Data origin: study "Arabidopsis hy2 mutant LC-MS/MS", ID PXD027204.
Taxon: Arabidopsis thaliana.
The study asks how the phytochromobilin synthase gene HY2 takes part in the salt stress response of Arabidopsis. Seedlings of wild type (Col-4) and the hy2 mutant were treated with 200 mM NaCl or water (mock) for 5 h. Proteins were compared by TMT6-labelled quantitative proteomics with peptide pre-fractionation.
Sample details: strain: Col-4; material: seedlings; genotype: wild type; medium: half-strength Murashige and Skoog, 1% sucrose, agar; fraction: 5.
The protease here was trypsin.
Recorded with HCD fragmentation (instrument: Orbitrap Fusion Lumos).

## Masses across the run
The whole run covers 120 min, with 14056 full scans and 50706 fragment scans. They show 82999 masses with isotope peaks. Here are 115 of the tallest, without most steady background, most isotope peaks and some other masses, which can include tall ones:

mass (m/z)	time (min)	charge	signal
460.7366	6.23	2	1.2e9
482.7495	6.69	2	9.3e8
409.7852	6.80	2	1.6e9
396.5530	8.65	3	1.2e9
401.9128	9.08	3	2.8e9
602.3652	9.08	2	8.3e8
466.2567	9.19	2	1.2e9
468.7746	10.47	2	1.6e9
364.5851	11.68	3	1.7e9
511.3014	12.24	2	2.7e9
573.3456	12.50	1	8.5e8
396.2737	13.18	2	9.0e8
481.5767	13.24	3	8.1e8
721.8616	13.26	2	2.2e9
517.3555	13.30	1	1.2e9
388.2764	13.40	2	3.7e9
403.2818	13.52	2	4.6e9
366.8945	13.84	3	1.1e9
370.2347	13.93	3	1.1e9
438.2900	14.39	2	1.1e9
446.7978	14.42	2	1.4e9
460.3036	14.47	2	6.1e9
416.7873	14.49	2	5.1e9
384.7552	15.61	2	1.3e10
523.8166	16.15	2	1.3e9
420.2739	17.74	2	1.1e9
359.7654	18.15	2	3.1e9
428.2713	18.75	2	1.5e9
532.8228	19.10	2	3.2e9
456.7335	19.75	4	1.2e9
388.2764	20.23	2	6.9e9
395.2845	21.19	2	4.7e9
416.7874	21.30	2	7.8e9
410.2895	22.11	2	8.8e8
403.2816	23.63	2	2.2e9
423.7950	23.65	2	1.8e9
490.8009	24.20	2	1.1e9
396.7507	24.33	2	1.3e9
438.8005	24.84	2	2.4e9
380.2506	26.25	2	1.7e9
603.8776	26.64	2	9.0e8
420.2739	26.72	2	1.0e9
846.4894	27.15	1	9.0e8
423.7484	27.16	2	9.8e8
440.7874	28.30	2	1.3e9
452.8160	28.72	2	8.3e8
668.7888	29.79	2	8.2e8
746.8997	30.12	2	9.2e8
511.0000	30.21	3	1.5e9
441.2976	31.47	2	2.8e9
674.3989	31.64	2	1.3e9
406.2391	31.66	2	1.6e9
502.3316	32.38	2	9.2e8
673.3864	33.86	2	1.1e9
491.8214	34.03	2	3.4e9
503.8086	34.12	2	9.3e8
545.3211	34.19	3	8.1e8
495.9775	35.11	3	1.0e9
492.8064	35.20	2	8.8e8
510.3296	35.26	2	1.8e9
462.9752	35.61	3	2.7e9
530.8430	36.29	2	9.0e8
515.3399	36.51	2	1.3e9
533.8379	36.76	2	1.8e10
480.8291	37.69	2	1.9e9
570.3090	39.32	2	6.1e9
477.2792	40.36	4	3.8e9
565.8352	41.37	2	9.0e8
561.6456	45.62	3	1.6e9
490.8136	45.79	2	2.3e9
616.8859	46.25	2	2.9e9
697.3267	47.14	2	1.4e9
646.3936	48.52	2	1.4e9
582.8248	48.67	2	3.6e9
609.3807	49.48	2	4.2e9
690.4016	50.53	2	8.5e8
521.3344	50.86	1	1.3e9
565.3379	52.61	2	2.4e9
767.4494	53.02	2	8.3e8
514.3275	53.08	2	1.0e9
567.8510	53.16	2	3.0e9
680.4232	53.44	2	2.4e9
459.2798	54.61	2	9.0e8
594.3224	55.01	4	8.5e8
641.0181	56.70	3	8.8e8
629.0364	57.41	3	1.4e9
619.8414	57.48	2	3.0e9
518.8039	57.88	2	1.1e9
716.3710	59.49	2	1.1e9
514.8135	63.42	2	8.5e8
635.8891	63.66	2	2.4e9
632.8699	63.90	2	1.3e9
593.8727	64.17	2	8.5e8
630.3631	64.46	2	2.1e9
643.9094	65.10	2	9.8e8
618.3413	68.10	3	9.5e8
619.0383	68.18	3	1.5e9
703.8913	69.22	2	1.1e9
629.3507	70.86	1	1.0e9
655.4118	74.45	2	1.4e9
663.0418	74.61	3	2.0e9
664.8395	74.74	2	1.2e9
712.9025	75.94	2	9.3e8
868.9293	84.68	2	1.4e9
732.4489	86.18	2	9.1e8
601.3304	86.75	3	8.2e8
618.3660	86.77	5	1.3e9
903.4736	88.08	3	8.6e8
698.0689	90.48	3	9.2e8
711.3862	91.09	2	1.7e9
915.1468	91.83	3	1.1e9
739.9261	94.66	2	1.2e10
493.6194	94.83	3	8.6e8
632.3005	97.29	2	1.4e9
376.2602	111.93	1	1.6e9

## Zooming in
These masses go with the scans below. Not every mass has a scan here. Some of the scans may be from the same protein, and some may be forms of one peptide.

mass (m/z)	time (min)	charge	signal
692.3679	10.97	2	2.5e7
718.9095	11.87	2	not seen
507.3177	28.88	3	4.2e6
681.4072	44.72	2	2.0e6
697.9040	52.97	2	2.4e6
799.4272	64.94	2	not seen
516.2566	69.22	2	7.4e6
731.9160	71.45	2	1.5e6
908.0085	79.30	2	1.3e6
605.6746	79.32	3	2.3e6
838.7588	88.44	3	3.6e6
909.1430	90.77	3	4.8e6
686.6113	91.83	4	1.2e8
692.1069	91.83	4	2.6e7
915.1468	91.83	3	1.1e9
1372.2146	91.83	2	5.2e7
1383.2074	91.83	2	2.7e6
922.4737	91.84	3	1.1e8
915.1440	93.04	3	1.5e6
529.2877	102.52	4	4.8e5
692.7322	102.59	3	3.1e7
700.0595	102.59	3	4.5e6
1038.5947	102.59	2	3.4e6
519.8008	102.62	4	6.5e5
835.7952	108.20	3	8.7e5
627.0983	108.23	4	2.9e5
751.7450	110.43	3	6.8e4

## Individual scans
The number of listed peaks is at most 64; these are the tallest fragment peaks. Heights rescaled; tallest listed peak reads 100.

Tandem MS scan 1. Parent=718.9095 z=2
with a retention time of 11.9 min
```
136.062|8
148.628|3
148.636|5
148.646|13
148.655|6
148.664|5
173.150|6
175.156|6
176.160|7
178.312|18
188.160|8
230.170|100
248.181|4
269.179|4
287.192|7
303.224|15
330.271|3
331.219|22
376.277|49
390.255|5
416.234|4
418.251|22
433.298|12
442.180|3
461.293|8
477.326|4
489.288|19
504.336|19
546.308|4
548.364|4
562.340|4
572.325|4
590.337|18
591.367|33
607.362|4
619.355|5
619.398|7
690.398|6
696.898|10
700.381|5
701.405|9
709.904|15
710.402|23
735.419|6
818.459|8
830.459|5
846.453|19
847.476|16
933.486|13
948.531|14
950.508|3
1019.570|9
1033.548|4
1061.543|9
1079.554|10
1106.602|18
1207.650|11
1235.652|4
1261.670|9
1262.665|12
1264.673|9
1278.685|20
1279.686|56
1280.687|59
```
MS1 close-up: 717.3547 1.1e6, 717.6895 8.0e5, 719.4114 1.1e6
Peptide candidates:
* (+229.16)-TSATQQSQK(+229.16): 99%
Peak identities: 230.170 [whole tag], 376.277 [y1], 591.367 [y3], 710.402 [parent-NH3^2], 418.251 [b2], 331.219 [b1], 846.453 [b6], 489.288 [b3], 504.336 [y2], 1106.602 [y8], 590.337 [b4], 709.904 [parent-H2O^2], 303.224 [a1], 948.531 [y6], 933.486 [b7], 1061.543 [b8], 1019.570 [y7], 461.293 [a3], 818.459 [a6], 700.381 [b5-H2O], 830.459 [y5-NH3], 390.255 [a2], 1033.548 [a8], 572.325 [b4-H2O], 562.340 [a4]

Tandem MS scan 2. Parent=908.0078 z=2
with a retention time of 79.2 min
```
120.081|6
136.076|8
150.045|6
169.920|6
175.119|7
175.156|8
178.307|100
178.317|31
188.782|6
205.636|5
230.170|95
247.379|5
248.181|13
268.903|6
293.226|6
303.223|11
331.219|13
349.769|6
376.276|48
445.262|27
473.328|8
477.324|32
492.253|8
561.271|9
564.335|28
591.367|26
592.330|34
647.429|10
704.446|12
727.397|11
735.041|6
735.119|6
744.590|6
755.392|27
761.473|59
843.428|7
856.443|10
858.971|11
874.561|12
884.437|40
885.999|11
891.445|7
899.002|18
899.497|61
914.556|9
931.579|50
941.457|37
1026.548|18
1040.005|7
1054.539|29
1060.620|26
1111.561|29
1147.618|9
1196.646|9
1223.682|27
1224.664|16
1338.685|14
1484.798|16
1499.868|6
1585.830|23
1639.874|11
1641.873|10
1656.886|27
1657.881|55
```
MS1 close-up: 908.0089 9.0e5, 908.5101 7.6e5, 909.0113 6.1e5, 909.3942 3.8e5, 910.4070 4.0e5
Peptide candidates:
* (+229.16)-TNFYEGIGLNTK(+229.16): 99%
Peak identities: 230.170 [whole tag], 899.497 [parent-NH3^2], 761.473 [y5], 931.579 [y7], 376.276 [y1], 884.437 [b5], 941.457 [b6], 592.330 [b3], 477.324 [y2], 1111.561 [b8], 1054.539 [b7], 564.335 [a3], 1223.682 [y9], 445.262 [b2], 755.392 [b4], 591.367 [y3], 1060.620 [y8], 899.002 [parent-H2O^2], 1026.548 [a7], 1484.798 [y11], 1338.685 [b10], 331.219 [b1], 704.446 [y4], 874.561 [y6], 303.223 [a1], 727.397 [a4], 856.443 [a5], 914.556 [y7-NH3], 136.076 [Imm-Y], 120.081 [Imm-F]

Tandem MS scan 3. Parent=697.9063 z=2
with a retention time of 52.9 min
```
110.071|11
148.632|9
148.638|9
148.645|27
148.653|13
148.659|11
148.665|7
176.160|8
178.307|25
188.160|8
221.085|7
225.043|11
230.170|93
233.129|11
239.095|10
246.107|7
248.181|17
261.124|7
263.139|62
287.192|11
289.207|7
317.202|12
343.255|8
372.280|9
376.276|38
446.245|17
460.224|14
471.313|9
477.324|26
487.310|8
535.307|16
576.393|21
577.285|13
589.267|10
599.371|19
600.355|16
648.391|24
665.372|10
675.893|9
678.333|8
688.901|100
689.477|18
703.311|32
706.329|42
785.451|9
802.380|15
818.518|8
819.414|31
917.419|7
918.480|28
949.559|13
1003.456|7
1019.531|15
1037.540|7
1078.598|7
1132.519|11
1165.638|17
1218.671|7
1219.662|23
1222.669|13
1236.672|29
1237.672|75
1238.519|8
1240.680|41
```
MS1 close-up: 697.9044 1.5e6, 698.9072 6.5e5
Peptide candidates:
* (+229.16)-SEMEIVTK(+229.16): 99%
Peak identities: 688.901 [parent-H2O^2], 230.170 [whole tag], 706.329 [b4], 376.276 [y1], 819.414 [b5], 918.480 [b6], 477.324 [y2], 576.393 [y3], 689.477 [y4], 446.245 [b2], 1019.531 [b7], 949.559 [y6], 577.285 [b3], 317.202 [b1], 818.518 [y5], 678.333 [a4], 289.207 [a1], 1078.598 [y7]

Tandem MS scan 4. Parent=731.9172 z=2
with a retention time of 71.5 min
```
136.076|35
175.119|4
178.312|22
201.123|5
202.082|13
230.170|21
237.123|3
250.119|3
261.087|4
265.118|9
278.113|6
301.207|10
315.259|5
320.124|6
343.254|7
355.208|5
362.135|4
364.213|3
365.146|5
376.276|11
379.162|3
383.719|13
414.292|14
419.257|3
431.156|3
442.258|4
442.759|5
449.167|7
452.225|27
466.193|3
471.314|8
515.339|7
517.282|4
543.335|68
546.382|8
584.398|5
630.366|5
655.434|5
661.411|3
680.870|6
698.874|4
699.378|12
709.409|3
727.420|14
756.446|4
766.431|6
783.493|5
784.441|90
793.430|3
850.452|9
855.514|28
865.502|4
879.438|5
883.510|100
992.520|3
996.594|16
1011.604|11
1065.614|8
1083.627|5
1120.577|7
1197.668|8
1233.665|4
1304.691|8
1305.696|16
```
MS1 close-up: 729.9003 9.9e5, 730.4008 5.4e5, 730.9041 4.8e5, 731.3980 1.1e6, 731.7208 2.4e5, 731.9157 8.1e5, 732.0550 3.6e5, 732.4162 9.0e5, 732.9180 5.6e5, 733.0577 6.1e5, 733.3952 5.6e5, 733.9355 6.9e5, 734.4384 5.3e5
Peptide candidates:
* (+229.16)-LQIAQIDGYGR: 99%
Peak identities: 136.076 [Imm-Y], 452.225 [y4], 230.170 [whole tag], 1011.604 [b7], 471.314 [b2], 343.254 [b1], 1120.577 [y10], 584.398 [b3], 879.438 [y8], 783.493 [b5], 655.434 [b4], 315.259 [a1], 175.119 [y1], 992.520 [y9]

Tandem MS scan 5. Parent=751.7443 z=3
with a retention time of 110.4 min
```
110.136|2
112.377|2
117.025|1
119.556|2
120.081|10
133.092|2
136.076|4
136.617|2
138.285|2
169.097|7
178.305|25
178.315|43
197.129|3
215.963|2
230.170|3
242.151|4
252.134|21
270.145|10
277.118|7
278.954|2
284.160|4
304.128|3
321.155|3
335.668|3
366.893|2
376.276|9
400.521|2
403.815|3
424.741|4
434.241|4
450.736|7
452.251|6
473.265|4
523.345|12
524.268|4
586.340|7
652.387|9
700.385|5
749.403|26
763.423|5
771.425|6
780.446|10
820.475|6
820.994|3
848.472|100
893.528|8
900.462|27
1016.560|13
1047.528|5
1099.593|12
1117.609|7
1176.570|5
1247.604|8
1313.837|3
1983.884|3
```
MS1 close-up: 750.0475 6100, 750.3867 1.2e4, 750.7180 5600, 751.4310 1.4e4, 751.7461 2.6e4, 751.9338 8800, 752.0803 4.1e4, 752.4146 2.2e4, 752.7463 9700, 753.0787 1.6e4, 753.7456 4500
Peptide candidates:
* (+229.16)-NLNEAEFEALLQEFK(+229.16): 98%
Peak identities: 900.462 [b6], 523.345 [y2], 780.446 [y4], 120.081 [Imm-F], 376.276 [y1], 652.387 [y3], 1247.604 [b9], 893.528 [y5], 771.425 [b5], 1176.570 [b8], 700.385 [b4], 1047.528 [b7], 763.423 [y4-NH3], 230.170 [whole tag]

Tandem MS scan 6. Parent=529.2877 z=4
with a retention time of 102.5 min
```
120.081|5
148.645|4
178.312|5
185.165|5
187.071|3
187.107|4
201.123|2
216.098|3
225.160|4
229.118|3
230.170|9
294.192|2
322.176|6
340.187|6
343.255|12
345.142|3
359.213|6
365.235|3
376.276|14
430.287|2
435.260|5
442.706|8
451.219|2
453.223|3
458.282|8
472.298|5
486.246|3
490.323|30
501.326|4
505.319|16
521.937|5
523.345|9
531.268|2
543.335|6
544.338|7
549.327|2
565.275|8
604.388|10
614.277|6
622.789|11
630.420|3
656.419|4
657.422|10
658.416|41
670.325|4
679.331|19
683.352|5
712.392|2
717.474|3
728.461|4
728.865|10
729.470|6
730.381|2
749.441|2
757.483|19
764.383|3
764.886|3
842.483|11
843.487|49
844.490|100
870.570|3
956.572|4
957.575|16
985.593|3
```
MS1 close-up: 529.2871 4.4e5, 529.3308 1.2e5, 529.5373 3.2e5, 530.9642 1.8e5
Peptide candidates:
* (+229.16)-IFPAVLDVENPEFK(+229.16) with a calcium ion in place of two protons (+37.947 Da); the site is not settled: 90%
Peak identities: 658.416 [b4], 490.323 [b2], 757.483 [b5], 679.331 [y9^2], 376.276 [y1], 343.255 [b1], 622.789 [y8^2], 728.865 [y10^2], 230.170 [whole tag], 523.345 [y2], 565.275 [y7^2], 614.277 [y8-NH3^2], 120.081 [Imm-F], 670.325 [y9-H2O^2], 764.886 [y11^2 iso1], 630.420 [a4], 985.593 [b7], 764.383 [y11^2], 870.570 [b6], 749.441 [y4]

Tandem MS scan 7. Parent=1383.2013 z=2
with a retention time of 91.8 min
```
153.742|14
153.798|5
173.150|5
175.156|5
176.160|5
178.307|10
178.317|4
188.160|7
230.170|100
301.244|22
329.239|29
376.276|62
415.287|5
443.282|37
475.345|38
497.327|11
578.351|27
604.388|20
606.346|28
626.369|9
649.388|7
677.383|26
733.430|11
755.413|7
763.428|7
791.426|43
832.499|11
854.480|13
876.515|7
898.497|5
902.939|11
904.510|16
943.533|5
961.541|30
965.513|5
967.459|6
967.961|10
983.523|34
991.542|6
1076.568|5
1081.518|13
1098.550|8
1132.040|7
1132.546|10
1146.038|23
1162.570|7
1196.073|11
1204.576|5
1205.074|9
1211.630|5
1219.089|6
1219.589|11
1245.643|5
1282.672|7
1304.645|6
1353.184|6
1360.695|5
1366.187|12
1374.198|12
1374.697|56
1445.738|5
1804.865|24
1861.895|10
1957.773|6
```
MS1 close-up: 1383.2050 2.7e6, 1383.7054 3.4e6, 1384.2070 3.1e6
Peptide candidates:
* (+229.16)-VNYANISTNNYALDEVEEVK(+229.16) plus a sodium ion in place of a proton (+21.982 Da), site not determined: 90%
Peak identities: 230.170 [whole tag], 376.276 [y1], 1374.697 [parent-NH3^2], 791.426 [b5], 475.345 [y2], 443.282 [b2], 961.541 [y6], 329.239 [b1], 606.346 [b3], 578.351 [a3], 677.383 [b4], 1804.865 [b14], 301.244 [a1], 604.388 [y3], 904.510 [b6], 1081.518 [y7-NH3], 1374.198 [parent-H2O^2], 733.430 [y4], 1219.589 [y19^2 iso1], 832.499 [y5], 1861.895 [y14], 1098.550 [y7], 876.515 [a6], 649.388 [a4], 1282.672 [y9], 763.428 [a5], 991.542 [b7], 1219.089 [y19^2], 943.533 [y6-H2O], 1211.630 [y8], 415.287 [a2], 1445.738 [y10]

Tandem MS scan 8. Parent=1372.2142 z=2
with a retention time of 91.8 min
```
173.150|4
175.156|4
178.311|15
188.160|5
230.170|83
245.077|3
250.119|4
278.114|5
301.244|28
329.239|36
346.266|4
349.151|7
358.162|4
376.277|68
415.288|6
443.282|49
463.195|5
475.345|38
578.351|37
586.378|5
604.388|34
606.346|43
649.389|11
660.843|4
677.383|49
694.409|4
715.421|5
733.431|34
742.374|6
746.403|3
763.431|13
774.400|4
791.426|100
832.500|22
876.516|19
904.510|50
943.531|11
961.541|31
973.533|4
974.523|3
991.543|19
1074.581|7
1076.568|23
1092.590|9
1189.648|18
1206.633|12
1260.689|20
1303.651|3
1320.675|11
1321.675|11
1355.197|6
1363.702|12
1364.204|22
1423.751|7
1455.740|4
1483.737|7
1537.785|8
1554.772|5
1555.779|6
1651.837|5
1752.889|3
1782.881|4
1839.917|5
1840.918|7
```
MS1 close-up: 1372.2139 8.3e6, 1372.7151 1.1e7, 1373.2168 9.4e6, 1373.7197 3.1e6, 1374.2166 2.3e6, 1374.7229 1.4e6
Against scan 7, this peptide measures about 21.97 Da lighter. Shared peaks include scan 7's b6, b7, y1, y2, y3, y4, y5 and y6. Shifted by that mass: scan 7's b14 to 1782.881, y7 to 1076.568, y8 to 1189.648, y9 to 1260.689, y10 to 1423.751.
Peptide candidates:
* (+229.16)-VNYANISTNNYALDEVEEVK(+229.16): 99%
Peak identities: 791.426 [b5], 230.170 [whole tag], 376.277 [y1], 904.510 [b6], 443.282 [b2], 677.383 [b4], 606.346 [b3], 475.345 [y2], 578.351 [a3], 329.239 [b1], 733.431 [y4], 604.388 [y3], 961.541 [y6], 301.244 [a1], 1076.568 [y7], 832.500 [y5], 1364.204 [parent-NH3^2 iso1], 1260.689 [y9], 876.516 [a6], 991.543 [b7], 1189.648 [y8], 763.431 [a5], 1206.633 [b9], 1363.702 [parent-NH3^2], 649.389 [a4], 1321.675 [b10 iso1], 1320.675 [b10], 943.531 [y6-H2O], 1092.590 [b8], 1537.785 [y11], 1423.751 [y10], 1074.581 [b8-H2O], 349.151 [internal-NYA], 1483.737 [b11], 1840.918 [y14 iso1], 1555.779 [b12 iso1], 415.288 [a2], 1839.917 [y14], 715.421 [y4-H2O], 586.378 [y3-H2O], 463.195 [internal-NYAN], 278.114 [internal-NY], 1651.837 [y12], 1554.772 [b12], 973.533 [b7-H2O], 358.162 [internal-LDE], 774.400 [b5-NH3], 1782.881 [b14], 250.119 [internal-NY-CO], 1455.740 [a11], 974.523 [b7-NH3], 1752.889 [y13], 1303.651 [b10-NH3], 245.077 [internal-DE]

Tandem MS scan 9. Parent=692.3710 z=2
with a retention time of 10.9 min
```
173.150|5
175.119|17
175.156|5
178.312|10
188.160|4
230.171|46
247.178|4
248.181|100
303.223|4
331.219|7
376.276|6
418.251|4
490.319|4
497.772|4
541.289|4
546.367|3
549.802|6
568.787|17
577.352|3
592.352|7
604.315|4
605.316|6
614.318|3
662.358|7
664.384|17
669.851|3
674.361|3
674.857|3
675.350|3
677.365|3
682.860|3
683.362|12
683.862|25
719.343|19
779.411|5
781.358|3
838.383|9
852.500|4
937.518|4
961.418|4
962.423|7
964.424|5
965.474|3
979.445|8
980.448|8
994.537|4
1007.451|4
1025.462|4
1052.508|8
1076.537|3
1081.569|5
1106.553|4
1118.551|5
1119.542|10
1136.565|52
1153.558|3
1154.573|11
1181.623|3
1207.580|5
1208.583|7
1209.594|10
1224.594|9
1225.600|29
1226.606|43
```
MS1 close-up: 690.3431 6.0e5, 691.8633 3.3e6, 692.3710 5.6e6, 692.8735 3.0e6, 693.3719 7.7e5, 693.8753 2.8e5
Peptide candidates:
* (+229.16)-TSGEDSSNK(+229.16) picked at isotope +1: 90%
Peak identities: 230.171 [whole tag], 719.343 [b5], 664.384 [y4], 683.362 [parent-H2O^2 iso1], 1052.508 [y8], 331.219 [b1], 605.316 [b4 iso1], 376.276 [y1], 779.411 [y5], 303.223 [a1], 490.319 [y2], 1007.451 [b8], 604.315 [b4], 418.251 [b2], 577.352 [y3], 682.860 [parent-H2O^2], 965.474 [y7]

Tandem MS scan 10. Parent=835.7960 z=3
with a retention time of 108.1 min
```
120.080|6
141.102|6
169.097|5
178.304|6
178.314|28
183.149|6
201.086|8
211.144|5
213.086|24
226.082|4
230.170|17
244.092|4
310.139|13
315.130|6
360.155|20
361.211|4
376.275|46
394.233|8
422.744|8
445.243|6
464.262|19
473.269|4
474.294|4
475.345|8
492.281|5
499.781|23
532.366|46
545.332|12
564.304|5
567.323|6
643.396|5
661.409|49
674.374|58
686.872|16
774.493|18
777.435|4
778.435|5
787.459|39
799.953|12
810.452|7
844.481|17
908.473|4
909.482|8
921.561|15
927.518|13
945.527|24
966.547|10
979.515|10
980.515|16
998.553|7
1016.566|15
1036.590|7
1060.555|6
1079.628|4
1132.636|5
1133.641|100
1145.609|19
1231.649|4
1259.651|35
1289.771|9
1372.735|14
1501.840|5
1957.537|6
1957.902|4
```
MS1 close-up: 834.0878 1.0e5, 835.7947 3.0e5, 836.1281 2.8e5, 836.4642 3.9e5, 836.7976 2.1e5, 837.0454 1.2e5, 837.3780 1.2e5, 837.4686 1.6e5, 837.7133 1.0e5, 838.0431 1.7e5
Peptide candidates:
* (+229.16)-MLAEIGTAENIPDFIEGVK(+229.16): 99%
Peak identities: 1133.641 [y8], 674.374 [b4], 661.409 [y4], 532.366 [y3], 376.275 [y1], 787.459 [b5], 1259.651 [b10], 213.086 [internal-PD], 945.527 [b7], 360.155 [internal-PDF], 1145.609 [b9], 774.493 [y5], 844.481 [b6], 230.170 [whole tag], 921.561 [y6], 1016.566 [b8], 1372.735 [b11], 927.518 [b7-H2O], 545.332 [b3], 475.345 [y2], 201.086 [internal-AE], 1036.590 [y7], 998.553 [b8-H2O], 567.323 [y8^2], 183.149 [internal-IP-CO], 315.130 [internal-AEN], 120.080 [Imm-F], 211.144 [internal-IP], 643.396 [y4-H2O], 226.082 [internal-EN-H2O], 361.211 [b1], 244.092 [internal-EN], 474.294 [b2], 1231.649 [a10]

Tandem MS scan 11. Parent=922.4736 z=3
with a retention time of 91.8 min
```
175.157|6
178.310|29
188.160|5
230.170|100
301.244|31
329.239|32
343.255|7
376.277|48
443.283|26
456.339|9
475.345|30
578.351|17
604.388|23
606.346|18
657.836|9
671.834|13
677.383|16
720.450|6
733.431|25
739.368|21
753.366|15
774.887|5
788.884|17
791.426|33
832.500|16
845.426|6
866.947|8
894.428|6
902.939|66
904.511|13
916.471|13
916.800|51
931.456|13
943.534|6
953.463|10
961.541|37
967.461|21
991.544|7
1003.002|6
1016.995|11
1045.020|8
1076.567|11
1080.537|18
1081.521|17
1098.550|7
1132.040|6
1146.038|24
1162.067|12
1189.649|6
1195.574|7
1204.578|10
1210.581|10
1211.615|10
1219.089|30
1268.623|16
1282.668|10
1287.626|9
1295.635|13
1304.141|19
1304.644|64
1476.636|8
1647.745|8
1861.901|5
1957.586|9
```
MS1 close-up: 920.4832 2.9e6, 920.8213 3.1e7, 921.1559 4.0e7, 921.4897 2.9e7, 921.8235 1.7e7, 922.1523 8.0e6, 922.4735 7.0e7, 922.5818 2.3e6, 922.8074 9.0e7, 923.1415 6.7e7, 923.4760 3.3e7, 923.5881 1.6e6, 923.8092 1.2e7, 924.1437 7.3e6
Same neutral mass as scan 7, in a different charge state and at about the same time. The peaks in common include scan 7's y3, y4, y5, y6, y7, y9, y14 and y19^2.
Peptide candidates:
* (+229.16)-VNYANISTNNYALDEVEEVK(+229.16), carrying a sodium ion in place of a proton (+21.982 Da) at an undetermined site: 90%
Peak identities: 230.170 [whole tag], 916.800 [parent-NH3^3], 376.277 [y1], 961.541 [y6], 791.426 [b5], 329.239 [b1], 301.244 [a1], 475.345 [y2], 1219.089 [y19^2], 443.283 [b2], 733.431 [y4], 604.388 [y3], 1080.537 [y17^2], 606.346 [b3], 1081.521 [y7-NH3], 578.351 [a3], 677.383 [b4], 832.500 [y5], 916.471 [parent-H2O^3], 904.511 [b6], 931.456 [y14^2], 1162.067 [y18^2], 1210.581 [y19-NH3^2], 1282.668 [y9], 1045.020 [y16^2], 991.544 [b7], 1098.550 [y7], 943.534 [y6-H2O], 1861.901 [y14]

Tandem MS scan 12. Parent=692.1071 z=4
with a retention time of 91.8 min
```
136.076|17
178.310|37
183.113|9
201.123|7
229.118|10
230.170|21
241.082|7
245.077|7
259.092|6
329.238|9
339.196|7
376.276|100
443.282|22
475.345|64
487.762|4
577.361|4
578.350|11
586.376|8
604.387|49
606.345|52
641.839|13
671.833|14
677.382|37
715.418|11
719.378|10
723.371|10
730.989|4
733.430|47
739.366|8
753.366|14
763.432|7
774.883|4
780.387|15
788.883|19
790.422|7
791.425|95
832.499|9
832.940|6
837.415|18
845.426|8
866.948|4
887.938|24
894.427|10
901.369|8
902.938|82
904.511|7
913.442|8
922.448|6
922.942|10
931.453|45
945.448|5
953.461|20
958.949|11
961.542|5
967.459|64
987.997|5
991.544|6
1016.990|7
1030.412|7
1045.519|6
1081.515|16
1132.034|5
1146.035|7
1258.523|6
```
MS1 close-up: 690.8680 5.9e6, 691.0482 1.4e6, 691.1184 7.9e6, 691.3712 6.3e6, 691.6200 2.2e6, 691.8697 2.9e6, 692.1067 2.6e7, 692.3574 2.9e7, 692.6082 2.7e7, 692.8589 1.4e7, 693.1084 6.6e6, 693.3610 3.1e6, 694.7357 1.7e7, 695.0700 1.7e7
The same neutral mass as scan 11, at another charge and at about the same time. Shared peaks include scan 11's b7, y1, y2, y3, y4, y5, y6 and y14^2.
Peptide candidates:
* (+229.16)-VNYANISTNNYALDEVEEVK(+229.16) with a sodium ion in place of a proton (+21.982 Da) (unlocalised): 90%
Peak identities: 376.276 [y1], 791.425 [b5], 475.345 [y2], 606.345 [b3], 604.387 [y3], 733.430 [y4], 931.453 [y14^2], 677.382 [b4], 887.938 [y13^2], 443.282 [b2], 230.170 [whole tag], 837.415 [y12^2], 136.076 [Imm-Y], 1081.515 [y7-NH3], 780.387 [y11^2], 641.839 [y9^2], 715.418 [y4-H2O], 578.350 [a3], 922.942 [y14-NH3^2], 229.118 [internal-EV], 723.371 [y10^2], 183.113 [internal-IS-H2O], 329.238 [b1], 832.499 [y5], 586.376 [y3-H2O], 241.082 [internal-EE-H2O], 201.123 [internal-IS], 904.511 [b6], 763.432 [a5], 259.092 [internal-EE], 922.448 [y14-H2O^2], 991.544 [b7], 987.997 [y15^2], 961.542 [y6]

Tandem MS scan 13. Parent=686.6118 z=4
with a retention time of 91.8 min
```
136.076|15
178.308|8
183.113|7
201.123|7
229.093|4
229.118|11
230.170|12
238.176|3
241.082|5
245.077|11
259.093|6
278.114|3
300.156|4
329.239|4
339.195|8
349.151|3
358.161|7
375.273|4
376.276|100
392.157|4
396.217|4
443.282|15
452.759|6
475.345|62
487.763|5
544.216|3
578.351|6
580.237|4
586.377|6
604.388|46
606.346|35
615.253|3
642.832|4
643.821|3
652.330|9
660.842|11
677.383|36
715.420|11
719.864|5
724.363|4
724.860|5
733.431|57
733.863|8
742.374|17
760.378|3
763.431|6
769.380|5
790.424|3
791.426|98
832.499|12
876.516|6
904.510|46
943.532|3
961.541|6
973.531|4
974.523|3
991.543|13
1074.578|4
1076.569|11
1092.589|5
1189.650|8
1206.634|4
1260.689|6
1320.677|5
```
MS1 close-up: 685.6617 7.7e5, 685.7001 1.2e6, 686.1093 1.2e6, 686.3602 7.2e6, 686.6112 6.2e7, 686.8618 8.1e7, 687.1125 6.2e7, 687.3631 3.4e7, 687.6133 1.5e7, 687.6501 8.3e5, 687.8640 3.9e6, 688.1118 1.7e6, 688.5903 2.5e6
Same neutral mass as scan 8, at another charge and at about the same time. Shared peaks include scan 8's y2, y3, y4, y5, y6, y7, y8 and y9.
Peptide candidates:
* (+229.16)-VNYANISTNNYALDEVEEVK(+229.16): 99%
Peak identities: 376.276 [y1], 791.426 [b5], 475.345 [y2], 733.431 [y4], 904.510 [b6], 604.388 [y3], 677.383 [b4], 606.346 [b3], 443.282 [b2], 136.076 [Imm-Y], 991.543 [b7], 832.499 [y5], 230.170 [whole tag], 715.420 [y4-H2O], 1076.569 [y7], 245.077 [internal-DE], 229.118 [internal-LD], 1189.650 [y8], 201.123 [internal-IS], 358.161 [internal-LDE], 183.113 [internal-IS-H2O], 259.093 [internal-EE], 578.351 [a3], 586.377 [y3-H2O], 876.516 [a6], 961.541 [y6], 763.431 [a5], 1260.689 [y9], 241.082 [internal-EE-H2O], 1320.677 [b10], 1092.589 [b8], 392.157 [internal-NNY], 329.239 [b1], 229.093 [internal-NN], 973.531 [b7-H2O], 300.156 [internal-ALD], 1074.578 [b8-H2O], 1206.634 [b9], 349.151 [internal-NYA], 238.176 [y2^2], 278.114 [internal-NY], 943.532 [y6-H2O], 974.523 [b7-NH3]

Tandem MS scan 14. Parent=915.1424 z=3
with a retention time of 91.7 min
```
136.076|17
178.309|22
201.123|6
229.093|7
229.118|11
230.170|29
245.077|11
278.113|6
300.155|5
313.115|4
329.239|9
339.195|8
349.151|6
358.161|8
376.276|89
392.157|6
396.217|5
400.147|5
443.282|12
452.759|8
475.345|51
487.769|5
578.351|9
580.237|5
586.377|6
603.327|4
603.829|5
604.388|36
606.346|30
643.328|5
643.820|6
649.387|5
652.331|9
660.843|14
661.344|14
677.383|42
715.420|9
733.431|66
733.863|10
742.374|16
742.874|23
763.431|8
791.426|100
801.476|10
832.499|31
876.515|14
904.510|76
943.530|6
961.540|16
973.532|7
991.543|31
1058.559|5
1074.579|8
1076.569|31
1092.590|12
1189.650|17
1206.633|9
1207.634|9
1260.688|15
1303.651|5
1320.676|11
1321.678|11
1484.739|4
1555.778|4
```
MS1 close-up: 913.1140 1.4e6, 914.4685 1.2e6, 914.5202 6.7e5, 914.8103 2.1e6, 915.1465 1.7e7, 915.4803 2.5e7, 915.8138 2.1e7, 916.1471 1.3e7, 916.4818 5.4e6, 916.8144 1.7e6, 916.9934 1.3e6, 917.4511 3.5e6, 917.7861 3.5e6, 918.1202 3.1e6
Same neutral mass as scan 8, in a different charge state and at about the same time. The peaks in common include that scan's y2, y3, y4, y5, y6, y7, y8 and y9.
Peptide candidates:
* (+229.16)-VNYANISTNNYALDEVEEVK(+229.16): 99%
Peak identities: 791.426 [b5], 376.276 [y1], 904.510 [b6], 733.431 [y4], 475.345 [y2], 677.383 [b4], 604.388 [y3], 991.543 [b7], 832.499 [y5], 1076.569 [y7], 606.346 [b3], 230.170 [whole tag], 136.076 [Imm-Y], 1189.650 [y8], 961.540 [y6], 1260.688 [y9], 876.515 [a6], 443.282 [b2], 1092.590 [b8], 1321.678 [b10 iso1], 1320.676 [b10], 229.118 [internal-LD], 245.077 [internal-DE], 1207.634 [b9 iso1], 715.420 [y4-H2O], 578.351 [a3], 329.239 [b1], 1206.633 [b9], 763.431 [a5], 1074.579 [b8-H2O], 358.161 [internal-LDE], 973.532 [b7-H2O], 229.093 [internal-NN], 392.157 [internal-NNY], 943.530 [y6-H2O], 586.377 [y3-H2O], 349.151 [internal-NYA], 278.113 [internal-NY], 201.123 [internal-IS], 1303.651 [b10-NH3], 649.387 [a4], 300.155 [internal-ALD], 1058.559 [y7-H2O]

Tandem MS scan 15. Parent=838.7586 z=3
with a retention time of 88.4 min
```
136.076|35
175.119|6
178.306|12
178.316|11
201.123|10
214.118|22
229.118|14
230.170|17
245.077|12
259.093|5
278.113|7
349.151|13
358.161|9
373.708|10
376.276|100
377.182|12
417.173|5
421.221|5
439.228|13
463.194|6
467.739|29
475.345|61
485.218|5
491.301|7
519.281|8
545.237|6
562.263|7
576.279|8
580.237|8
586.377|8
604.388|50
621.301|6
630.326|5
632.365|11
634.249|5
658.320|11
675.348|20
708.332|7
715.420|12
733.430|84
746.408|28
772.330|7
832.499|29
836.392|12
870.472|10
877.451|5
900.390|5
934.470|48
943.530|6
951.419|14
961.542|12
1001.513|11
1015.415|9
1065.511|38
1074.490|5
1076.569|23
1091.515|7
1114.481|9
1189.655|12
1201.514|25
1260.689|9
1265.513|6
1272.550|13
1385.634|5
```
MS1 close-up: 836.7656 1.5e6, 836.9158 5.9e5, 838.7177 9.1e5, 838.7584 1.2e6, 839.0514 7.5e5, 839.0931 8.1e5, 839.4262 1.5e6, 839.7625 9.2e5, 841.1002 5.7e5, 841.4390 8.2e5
Compared with scan 14, this peptide measures about 229.15 Da lighter. Shared peaks include scan 14's y2, y3, y4, y5, y6, y7, y8 and y9. Shifted by that mass: scan 14's b5 to 562.263, b6 to 675.348, b10 to 1091.515.
Peptide candidates:
* VNYANISTNNYALDEVEEVK(+229.16): 99%
Peak identities: 376.276 [y1], 733.430 [y4], 475.345 [y2], 604.388 [y3], 136.076 [Imm-Y], 832.499 [y5], 1076.569 [y7], 214.118 [b2], 675.348 [b6], 230.170 [whole tag], 229.118 [internal-LD], 349.151 [internal-NYA], 245.077 [internal-DE], 377.182 [b3], 715.420 [y4-H2O], 1189.655 [y8], 961.542 [y6], 658.320 [b6-NH3], 201.123 [internal-IS], 358.161 [internal-LDE], 1260.689 [y9], 586.377 [y3-H2O], 562.263 [b5], 278.113 [internal-NY], 1091.515 [b10], 545.237 [b5-NH3], 943.530 [y6-H2O], 463.194 [internal-NYAN], 1074.490 [b10-NH3], 417.173 [internal-STNN], 259.093 [internal-EE]

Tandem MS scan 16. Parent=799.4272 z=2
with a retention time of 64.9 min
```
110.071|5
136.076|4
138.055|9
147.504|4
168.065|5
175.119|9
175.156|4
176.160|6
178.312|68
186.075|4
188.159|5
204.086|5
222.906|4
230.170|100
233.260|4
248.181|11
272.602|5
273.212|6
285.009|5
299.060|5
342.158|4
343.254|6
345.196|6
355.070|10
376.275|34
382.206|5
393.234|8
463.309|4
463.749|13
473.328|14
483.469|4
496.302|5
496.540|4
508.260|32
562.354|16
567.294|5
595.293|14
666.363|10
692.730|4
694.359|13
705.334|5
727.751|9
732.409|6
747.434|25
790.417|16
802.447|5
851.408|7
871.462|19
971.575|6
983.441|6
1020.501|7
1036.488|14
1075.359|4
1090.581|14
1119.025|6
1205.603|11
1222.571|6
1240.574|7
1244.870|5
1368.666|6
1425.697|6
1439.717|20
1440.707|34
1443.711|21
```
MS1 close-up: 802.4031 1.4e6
Peptide candidates: not identified

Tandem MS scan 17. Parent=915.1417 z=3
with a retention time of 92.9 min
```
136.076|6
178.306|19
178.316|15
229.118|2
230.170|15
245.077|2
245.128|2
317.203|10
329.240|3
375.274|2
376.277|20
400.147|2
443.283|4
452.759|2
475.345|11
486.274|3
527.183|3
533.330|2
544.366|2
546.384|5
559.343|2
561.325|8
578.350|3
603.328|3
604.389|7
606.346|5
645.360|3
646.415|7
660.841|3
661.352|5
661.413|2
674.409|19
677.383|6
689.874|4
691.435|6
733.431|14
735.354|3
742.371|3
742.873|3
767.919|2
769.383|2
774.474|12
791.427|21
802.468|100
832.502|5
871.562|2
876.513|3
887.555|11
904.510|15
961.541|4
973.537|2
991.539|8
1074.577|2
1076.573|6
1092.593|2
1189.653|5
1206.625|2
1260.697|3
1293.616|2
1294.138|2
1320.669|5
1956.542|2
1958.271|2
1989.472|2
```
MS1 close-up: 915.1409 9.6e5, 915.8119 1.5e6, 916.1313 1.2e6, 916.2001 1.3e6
Same precursor as scan 14. The peaks in common include that scan's y2, y3, y4, y5, y6, y7, y8 and y9.
Peptide candidates:
* (+229.16)-VNYANISTNNYALDEVEEVK(+229.16): 99%
Peak identities: 791.427 [b5], 376.277 [y1], 230.170 [whole tag], 904.510 [b6], 733.431 [y4], 475.345 [y2], 991.539 [b7], 604.389 [y3], 1076.573 [y7], 677.383 [b4], 136.076 [Imm-Y], 606.346 [b3], 832.502 [y5], 1189.653 [y8], 1320.669 [b10], 443.283 [b2], 961.541 [y6], 876.513 [a6], 578.350 [a3], 1260.697 [y9], 329.240 [b1], 973.537 [b7-H2O], 1074.577 [b8-H2O], 1206.625 [b9], 1092.593 [b8]

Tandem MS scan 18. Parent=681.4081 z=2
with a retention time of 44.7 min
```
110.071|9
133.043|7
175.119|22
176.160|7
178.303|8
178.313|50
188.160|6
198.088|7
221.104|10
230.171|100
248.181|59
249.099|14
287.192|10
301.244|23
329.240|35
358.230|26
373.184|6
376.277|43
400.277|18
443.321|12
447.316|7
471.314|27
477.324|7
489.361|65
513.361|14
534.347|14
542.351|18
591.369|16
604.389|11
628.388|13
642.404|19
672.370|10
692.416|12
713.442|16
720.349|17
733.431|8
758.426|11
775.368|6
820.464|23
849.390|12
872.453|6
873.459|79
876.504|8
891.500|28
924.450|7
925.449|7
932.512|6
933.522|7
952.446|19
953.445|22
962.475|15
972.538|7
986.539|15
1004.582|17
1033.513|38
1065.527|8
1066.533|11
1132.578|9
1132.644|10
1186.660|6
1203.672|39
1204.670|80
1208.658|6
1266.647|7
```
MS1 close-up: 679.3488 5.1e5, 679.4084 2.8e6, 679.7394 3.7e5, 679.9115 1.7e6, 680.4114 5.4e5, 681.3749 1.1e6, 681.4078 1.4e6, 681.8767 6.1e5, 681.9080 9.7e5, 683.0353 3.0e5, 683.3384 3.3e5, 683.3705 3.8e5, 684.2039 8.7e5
Peptide candidates:
* (+229.16)-GAIASEDLK(+229.16): 99%
Peak identities: 230.171 [whole tag], 873.459 [b7], 489.361 [y2], 376.277 [y1], 891.500 [y6], 471.314 [b3], 358.230 [b2], 820.464 [y5], 542.351 [b4], 1004.582 [y7], 986.539 [b8], 443.321 [a3], 604.389 [y3], 758.426 [b6], 287.192 [b1], 733.431 [y4]

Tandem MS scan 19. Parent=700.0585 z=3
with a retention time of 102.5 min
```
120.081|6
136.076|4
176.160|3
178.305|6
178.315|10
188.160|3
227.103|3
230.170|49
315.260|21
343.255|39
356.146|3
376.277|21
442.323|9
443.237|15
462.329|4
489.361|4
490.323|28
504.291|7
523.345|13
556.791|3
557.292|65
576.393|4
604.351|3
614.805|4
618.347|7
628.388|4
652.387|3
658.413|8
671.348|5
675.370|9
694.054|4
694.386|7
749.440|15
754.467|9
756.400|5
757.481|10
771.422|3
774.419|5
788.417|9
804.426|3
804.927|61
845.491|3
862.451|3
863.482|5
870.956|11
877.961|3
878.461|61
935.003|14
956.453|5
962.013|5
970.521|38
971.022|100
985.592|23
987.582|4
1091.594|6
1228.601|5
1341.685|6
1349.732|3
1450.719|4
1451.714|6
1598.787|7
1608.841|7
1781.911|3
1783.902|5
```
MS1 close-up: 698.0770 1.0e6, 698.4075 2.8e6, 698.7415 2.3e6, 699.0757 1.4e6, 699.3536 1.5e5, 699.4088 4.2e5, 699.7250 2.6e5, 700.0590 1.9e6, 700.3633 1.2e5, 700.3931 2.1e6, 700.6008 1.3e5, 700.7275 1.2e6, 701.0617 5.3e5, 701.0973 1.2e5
Against scan 6, the neutral mass is about 15.97 Da lighter. Shared peaks include that scan's b1, b2, b4, b5, b7, y1, y2 and y4. Moved by the same mass, divided by the ion's charge: that scan's y7^2 to 557.292, y8^2 to 614.805, y9^2 to 671.348, y11^2 to 756.400.
Peptide candidates:
* (+229.16)-IFPAVLDVENPEFK(+229.16) plus a sodium ion in place of a proton (+21.982 Da), site not determined: 90%
Peak identities: 557.292 [y7^2], 878.461 [y13^2], 804.927 [y12^2], 230.170 [whole tag], 343.255 [b1], 490.323 [b2], 985.592 [b7], 376.277 [y1], 315.260 [a1], 749.440 [y4], 523.345 [y2], 757.481 [b5], 658.413 [b4], 1608.841 [y12], 694.386 [parent-NH3^3], 1341.685 [y9], 120.081 [Imm-F], 863.482 [y5], 671.348 [y9^2], 1228.601 [y8], 756.400 [y11^2], 614.805 [y8^2], 462.329 [a2], 694.054 [parent-H2O^3], 227.103 [internal-PE], 652.387 [y3], 1349.732 [b10]

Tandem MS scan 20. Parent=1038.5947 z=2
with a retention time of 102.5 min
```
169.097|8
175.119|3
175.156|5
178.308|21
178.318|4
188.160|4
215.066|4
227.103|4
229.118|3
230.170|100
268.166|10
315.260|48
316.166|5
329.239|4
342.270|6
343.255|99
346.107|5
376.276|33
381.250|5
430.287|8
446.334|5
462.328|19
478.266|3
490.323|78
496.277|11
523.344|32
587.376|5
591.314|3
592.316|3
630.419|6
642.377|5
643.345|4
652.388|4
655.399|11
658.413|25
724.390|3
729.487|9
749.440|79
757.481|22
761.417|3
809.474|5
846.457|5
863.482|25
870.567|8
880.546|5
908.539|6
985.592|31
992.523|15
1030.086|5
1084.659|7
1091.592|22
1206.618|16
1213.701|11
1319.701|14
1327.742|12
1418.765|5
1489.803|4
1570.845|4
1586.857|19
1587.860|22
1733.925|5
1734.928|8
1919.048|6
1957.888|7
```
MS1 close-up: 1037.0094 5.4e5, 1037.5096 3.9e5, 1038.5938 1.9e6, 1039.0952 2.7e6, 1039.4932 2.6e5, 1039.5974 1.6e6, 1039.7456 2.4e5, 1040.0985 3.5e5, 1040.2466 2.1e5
Compared with scan 19, the neutral mass is about 21.98 Da lighter. Shared peaks include scan 19's b4, b5, b7, y1, y2, y3, y4 and y5. Shifted by that mass: that scan's b10 to 1327.742, y8 to 1206.618, y9 to 1319.701, y12 to 1586.857.
Peptide candidates:
* (+229.16)-IFPAVLDVENPEFK(+229.16): 99%
Peak identities: 230.170 [whole tag], 343.255 [b1], 749.440 [y4], 490.323 [b2], 315.260 [a1], 376.276 [y1], 523.344 [y2], 985.592 [b7], 863.482 [y5], 658.413 [b4], 1091.592 [y7], 757.481 [b5], 1587.860 [y12 iso1], 462.328 [a2], 1586.857 [y12], 1206.618 [y8], 992.523 [y6], 1319.701 [y9], 1327.742 [b10], 1213.701 [b9], 496.277 [internal-PAVLD], 268.166 [internal-PAV], 729.487 [a5], 1734.928 [y13 iso1], 169.097 [internal-PA], 870.567 [b6], 1084.659 [b8], 630.419 [a4], 846.457 [y5-NH3], 1030.086 [parent-NH3^2], 1418.765 [y10], 316.166 [internal-FPA], 1733.925 [y13], 381.250 [internal-PAVL], 587.376 [b3], 227.103 [internal-PE], 1489.803 [y11], 652.388 [y3], 229.118 [internal-LD]

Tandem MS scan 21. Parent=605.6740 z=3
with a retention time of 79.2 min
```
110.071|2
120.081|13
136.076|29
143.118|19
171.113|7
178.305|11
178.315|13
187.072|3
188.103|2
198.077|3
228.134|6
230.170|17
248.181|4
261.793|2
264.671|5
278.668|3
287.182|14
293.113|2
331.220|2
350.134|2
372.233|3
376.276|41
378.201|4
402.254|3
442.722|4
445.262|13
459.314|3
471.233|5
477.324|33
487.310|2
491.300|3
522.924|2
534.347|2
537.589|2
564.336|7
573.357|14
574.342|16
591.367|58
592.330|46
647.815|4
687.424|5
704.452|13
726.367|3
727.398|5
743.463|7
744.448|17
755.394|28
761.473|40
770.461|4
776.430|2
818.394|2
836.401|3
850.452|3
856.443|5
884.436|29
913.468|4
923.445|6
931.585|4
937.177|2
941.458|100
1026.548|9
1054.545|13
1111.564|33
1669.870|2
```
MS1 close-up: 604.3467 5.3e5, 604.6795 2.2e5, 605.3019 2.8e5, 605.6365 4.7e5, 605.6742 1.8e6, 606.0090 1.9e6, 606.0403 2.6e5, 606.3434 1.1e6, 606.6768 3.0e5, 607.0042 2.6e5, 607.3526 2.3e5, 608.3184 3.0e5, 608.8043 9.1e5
Same neutral mass as scan 2, at another charge and at about the same time. The peaks in common include scan 2's b7, b8, y1, y2, y3, y4, y5 and y7.
Peptide candidates:
* (+229.16)-TNFYEGIGLNTK(+229.16): 99%
Peak identities: 941.458 [b6], 591.367 [y3], 592.330 [b3], 376.276 [y1], 761.473 [y5], 477.324 [y2], 1111.564 [b8], 136.076 [Imm-Y], 884.436 [b5], 755.394 [b4], 143.118 [internal-GI-CO], 744.448 [y5-NH3], 230.170 [whole tag], 574.342 [y3-NH3], 287.182 [y3-H2O^2], 573.357 [y3-H2O], 445.262 [b2], 704.452 [y4], 1054.545 [b7], 120.081 [Imm-F], 1026.548 [a7], 743.463 [y5-H2O], 564.336 [a3], 171.113 [internal-GI], 923.445 [b6-H2O], 228.134 [internal-LN], 727.398 [a4], 687.424 [y4-NH3], 856.443 [a5], 931.585 [y7], 913.468 [a6], 459.314 [y2-H2O], 187.072 [internal-EG], 372.233 [y5-H2O^2], 293.113 [internal-YE], 331.220 [b1], 350.134 [internal-YEG]

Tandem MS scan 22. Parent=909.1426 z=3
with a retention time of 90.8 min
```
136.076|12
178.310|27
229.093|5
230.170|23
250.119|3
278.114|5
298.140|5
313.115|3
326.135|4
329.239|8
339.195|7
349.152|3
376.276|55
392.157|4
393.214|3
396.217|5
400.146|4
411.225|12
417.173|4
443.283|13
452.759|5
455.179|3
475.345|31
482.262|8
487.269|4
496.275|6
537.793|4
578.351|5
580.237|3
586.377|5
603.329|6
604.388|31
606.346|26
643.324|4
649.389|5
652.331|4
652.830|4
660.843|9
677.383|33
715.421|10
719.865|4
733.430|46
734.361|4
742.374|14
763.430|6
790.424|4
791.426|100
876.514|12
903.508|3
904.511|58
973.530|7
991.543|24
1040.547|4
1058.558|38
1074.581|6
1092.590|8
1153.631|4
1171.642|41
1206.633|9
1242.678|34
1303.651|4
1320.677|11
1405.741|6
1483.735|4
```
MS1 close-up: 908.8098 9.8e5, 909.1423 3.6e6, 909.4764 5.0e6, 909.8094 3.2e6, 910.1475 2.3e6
Against scan 17, the neutral mass is about 18.00 Da lighter. Recurring here: scan 17's b7, b8, b9, b10, y1, y2, y3 and y4. Shifted by that mass: scan 17's y7 to 1058.558, y8 to 1171.642, y9 to 1242.678.
Peptide candidates:
* (+229.16)-VNYANISTNNYALD(-18.01)EVEEVK(+229.16): 75%
* (+229.16)-VNYANISTNNYALDE(-18.01)VEEVK(+229.16): 15%
The doubt is over which residue is modified.
Peak identities (top candidate): 791.426 [b5], 904.511 [b6], 376.276 [y1], 733.430 [y4], 1171.642 [y8], 1058.558 [y7], 1242.678 [y9], 677.383 [b4], 475.345 [y2], 604.388 [y3], 606.346 [b3], 991.543 [b7], 230.170 [whole tag], 443.283 [b2], 136.076 [Imm-Y], 876.514 [a6], 1320.677 [b10], 715.421 [y4-H2O], 1206.633 [b9], 329.239 [b1], 1092.590 [b8], 973.530 [b7-H2O], 1405.741 [y10], 1074.581 [b8-H2O], 763.430 [a5], 578.351 [a3], 278.114 [internal-NY], 586.377 [y3-H2O], 649.389 [a4], 229.093 [internal-NN], 417.173 [internal-STNN], 1153.631 [y8-H2O], 392.157 [internal-NNY], 1483.735 [b11], 1040.547 [y7-H2O], 326.135 [internal-D(-18.01)EV], 1303.651 [b10-NH3], 250.119 [internal-NY-CO], 349.152 [internal-NYA], 455.179 [internal-D(-18.01)EVE]

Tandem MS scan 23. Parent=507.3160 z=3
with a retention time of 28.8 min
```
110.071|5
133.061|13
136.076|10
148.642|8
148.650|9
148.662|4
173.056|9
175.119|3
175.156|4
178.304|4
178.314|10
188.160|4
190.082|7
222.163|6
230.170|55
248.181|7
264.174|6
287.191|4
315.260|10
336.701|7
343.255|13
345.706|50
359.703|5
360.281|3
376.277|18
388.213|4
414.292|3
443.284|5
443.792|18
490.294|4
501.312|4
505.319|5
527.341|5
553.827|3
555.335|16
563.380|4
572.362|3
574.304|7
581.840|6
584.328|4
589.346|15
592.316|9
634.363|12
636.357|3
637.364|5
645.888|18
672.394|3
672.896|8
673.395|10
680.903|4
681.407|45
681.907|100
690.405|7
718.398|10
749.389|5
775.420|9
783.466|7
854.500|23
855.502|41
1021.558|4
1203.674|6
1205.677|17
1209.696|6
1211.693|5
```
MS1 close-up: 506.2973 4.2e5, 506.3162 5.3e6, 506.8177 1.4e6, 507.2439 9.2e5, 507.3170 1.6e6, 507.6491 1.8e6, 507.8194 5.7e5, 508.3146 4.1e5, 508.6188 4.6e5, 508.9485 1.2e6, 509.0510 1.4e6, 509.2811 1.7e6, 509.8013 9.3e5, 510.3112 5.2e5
Peptide candidates:
* (+229.16)-IAK(+229.16)DEEK(+229.16): 90%
Peak identities: 230.170 [whole tag], 443.792 [b4^2], 376.277 [y1], 589.346 [y6^2], 343.255 [b1], 634.363 [y3], 315.260 [a1], 505.319 [y2], 749.389 [y4], 501.312 [parent-H2O^3], 414.292 [b2], 553.827 [y5^2]

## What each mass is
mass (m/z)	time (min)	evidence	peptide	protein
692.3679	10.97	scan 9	(+229.16)-TSGEDSSNK(+229.16) picked at isotope +1	PUB1
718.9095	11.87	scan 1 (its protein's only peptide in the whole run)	(+229.16)-TSATQQSQK(+229.16)	PVA13 (rests on one peptide)
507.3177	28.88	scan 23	(+229.16)-IAK(+229.16)DEEK(+229.16)	PUB1
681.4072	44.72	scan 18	(+229.16)-GAIASEDLK(+229.16)	hypothetical protein (A0A7G2EA16)
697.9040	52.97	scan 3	(+229.16)-SEMEIVTK(+229.16)	PUB1
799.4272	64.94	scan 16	not assigned	-
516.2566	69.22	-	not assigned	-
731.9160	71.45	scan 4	(+229.16)-LQIAQIDGYGR	hypothetical protein (A0A7G2EA16)
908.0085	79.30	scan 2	(+229.16)-TNFYEGIGLNTK(+229.16)	CRD1
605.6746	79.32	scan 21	(+229.16)-TNFYEGIGLNTK(+229.16)	CRD1
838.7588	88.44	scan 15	VNYANISTNNYALDEVEEVK(+229.16)	PSAE2
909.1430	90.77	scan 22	(+229.16)-VNYANISTNNYALD(-18.01)EVEEVK(+229.16) (site uncertain)	PSAE2
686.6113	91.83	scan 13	(+229.16)-VNYANISTNNYALDEVEEVK(+229.16)	PSAE2
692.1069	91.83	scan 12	(+229.16)-VNYANISTNNYALDEVEEVK(+229.16) + a sodium ion in place of a proton (+21.982 Da) (site open)	PSAE2
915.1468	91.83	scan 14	(+229.16)-VNYANISTNNYALDEVEEVK(+229.16)	PSAE2
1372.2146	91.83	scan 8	(+229.16)-VNYANISTNNYALDEVEEVK(+229.16)	PSAE2
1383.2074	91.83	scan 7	(+229.16)-VNYANISTNNYALDEVEEVK(+229.16) + a sodium ion in place of a proton (+21.982 Da) (site open)	PSAE2
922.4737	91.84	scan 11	(+229.16)-VNYANISTNNYALDEVEEVK(+229.16) with a sodium ion in place of a proton (+21.982 Da) (unlocalised)	PSAE2
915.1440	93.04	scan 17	(+229.16)-VNYANISTNNYALDEVEEVK(+229.16)	PSAE2
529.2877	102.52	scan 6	(+229.16)-IFPAVLDVENPEFK(+229.16) with a calcium ion in place of two protons (+37.947 Da) (unlocalised)	CRD1
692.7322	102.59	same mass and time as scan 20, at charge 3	(+229.16)-IFPAVLDVENPEFK(+229.16)	CRD1
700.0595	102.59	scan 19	(+229.16)-IFPAVLDVENPEFK(+229.16) and a sodium ion in place of a proton (+21.982 Da), position not fixed by the fragments	CRD1
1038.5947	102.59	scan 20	(+229.16)-IFPAVLDVENPEFK(+229.16)	CRD1
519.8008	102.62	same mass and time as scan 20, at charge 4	(+229.16)-IFPAVLDVENPEFK(+229.16)	CRD1
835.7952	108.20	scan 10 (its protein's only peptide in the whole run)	(+229.16)-MLAEIGTAENIPDFIEGVK(+229.16)	CSY2 (rests on one peptide)
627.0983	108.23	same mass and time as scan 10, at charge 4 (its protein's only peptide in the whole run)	(+229.16)-MLAEIGTAENIPDFIEGVK(+229.16)	CSY2 (rests on one peptide)
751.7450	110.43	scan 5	(+229.16)-NLNEAEFEALLQEFK(+229.16)	CRD1

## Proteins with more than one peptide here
- Scans 2, 5, 6, 19, 20 and 21: 3 peptides of Magnesium-protoporphyrin IX monomethyl ester [oxidative] cyclase, chloroplastic (CRD1, Q9M591). These scans cover residues 89-103, 302-313 and 330-343 of its 409 residues.
- Scans 3, 9 and 23: 3 peptides of Probable ubiquitin conjugation factor E4 (PUB1, Q9LF41). These scans cover residues 106-113, 724-730 and 1017-1025 of its 1038 residues.
- Scans 4 and 18: 2 peptides of hypothetical protein (AT9943_LOCUS7077, A0A7G2EA16). These scans cover residues 456-475 of its 1097 residues.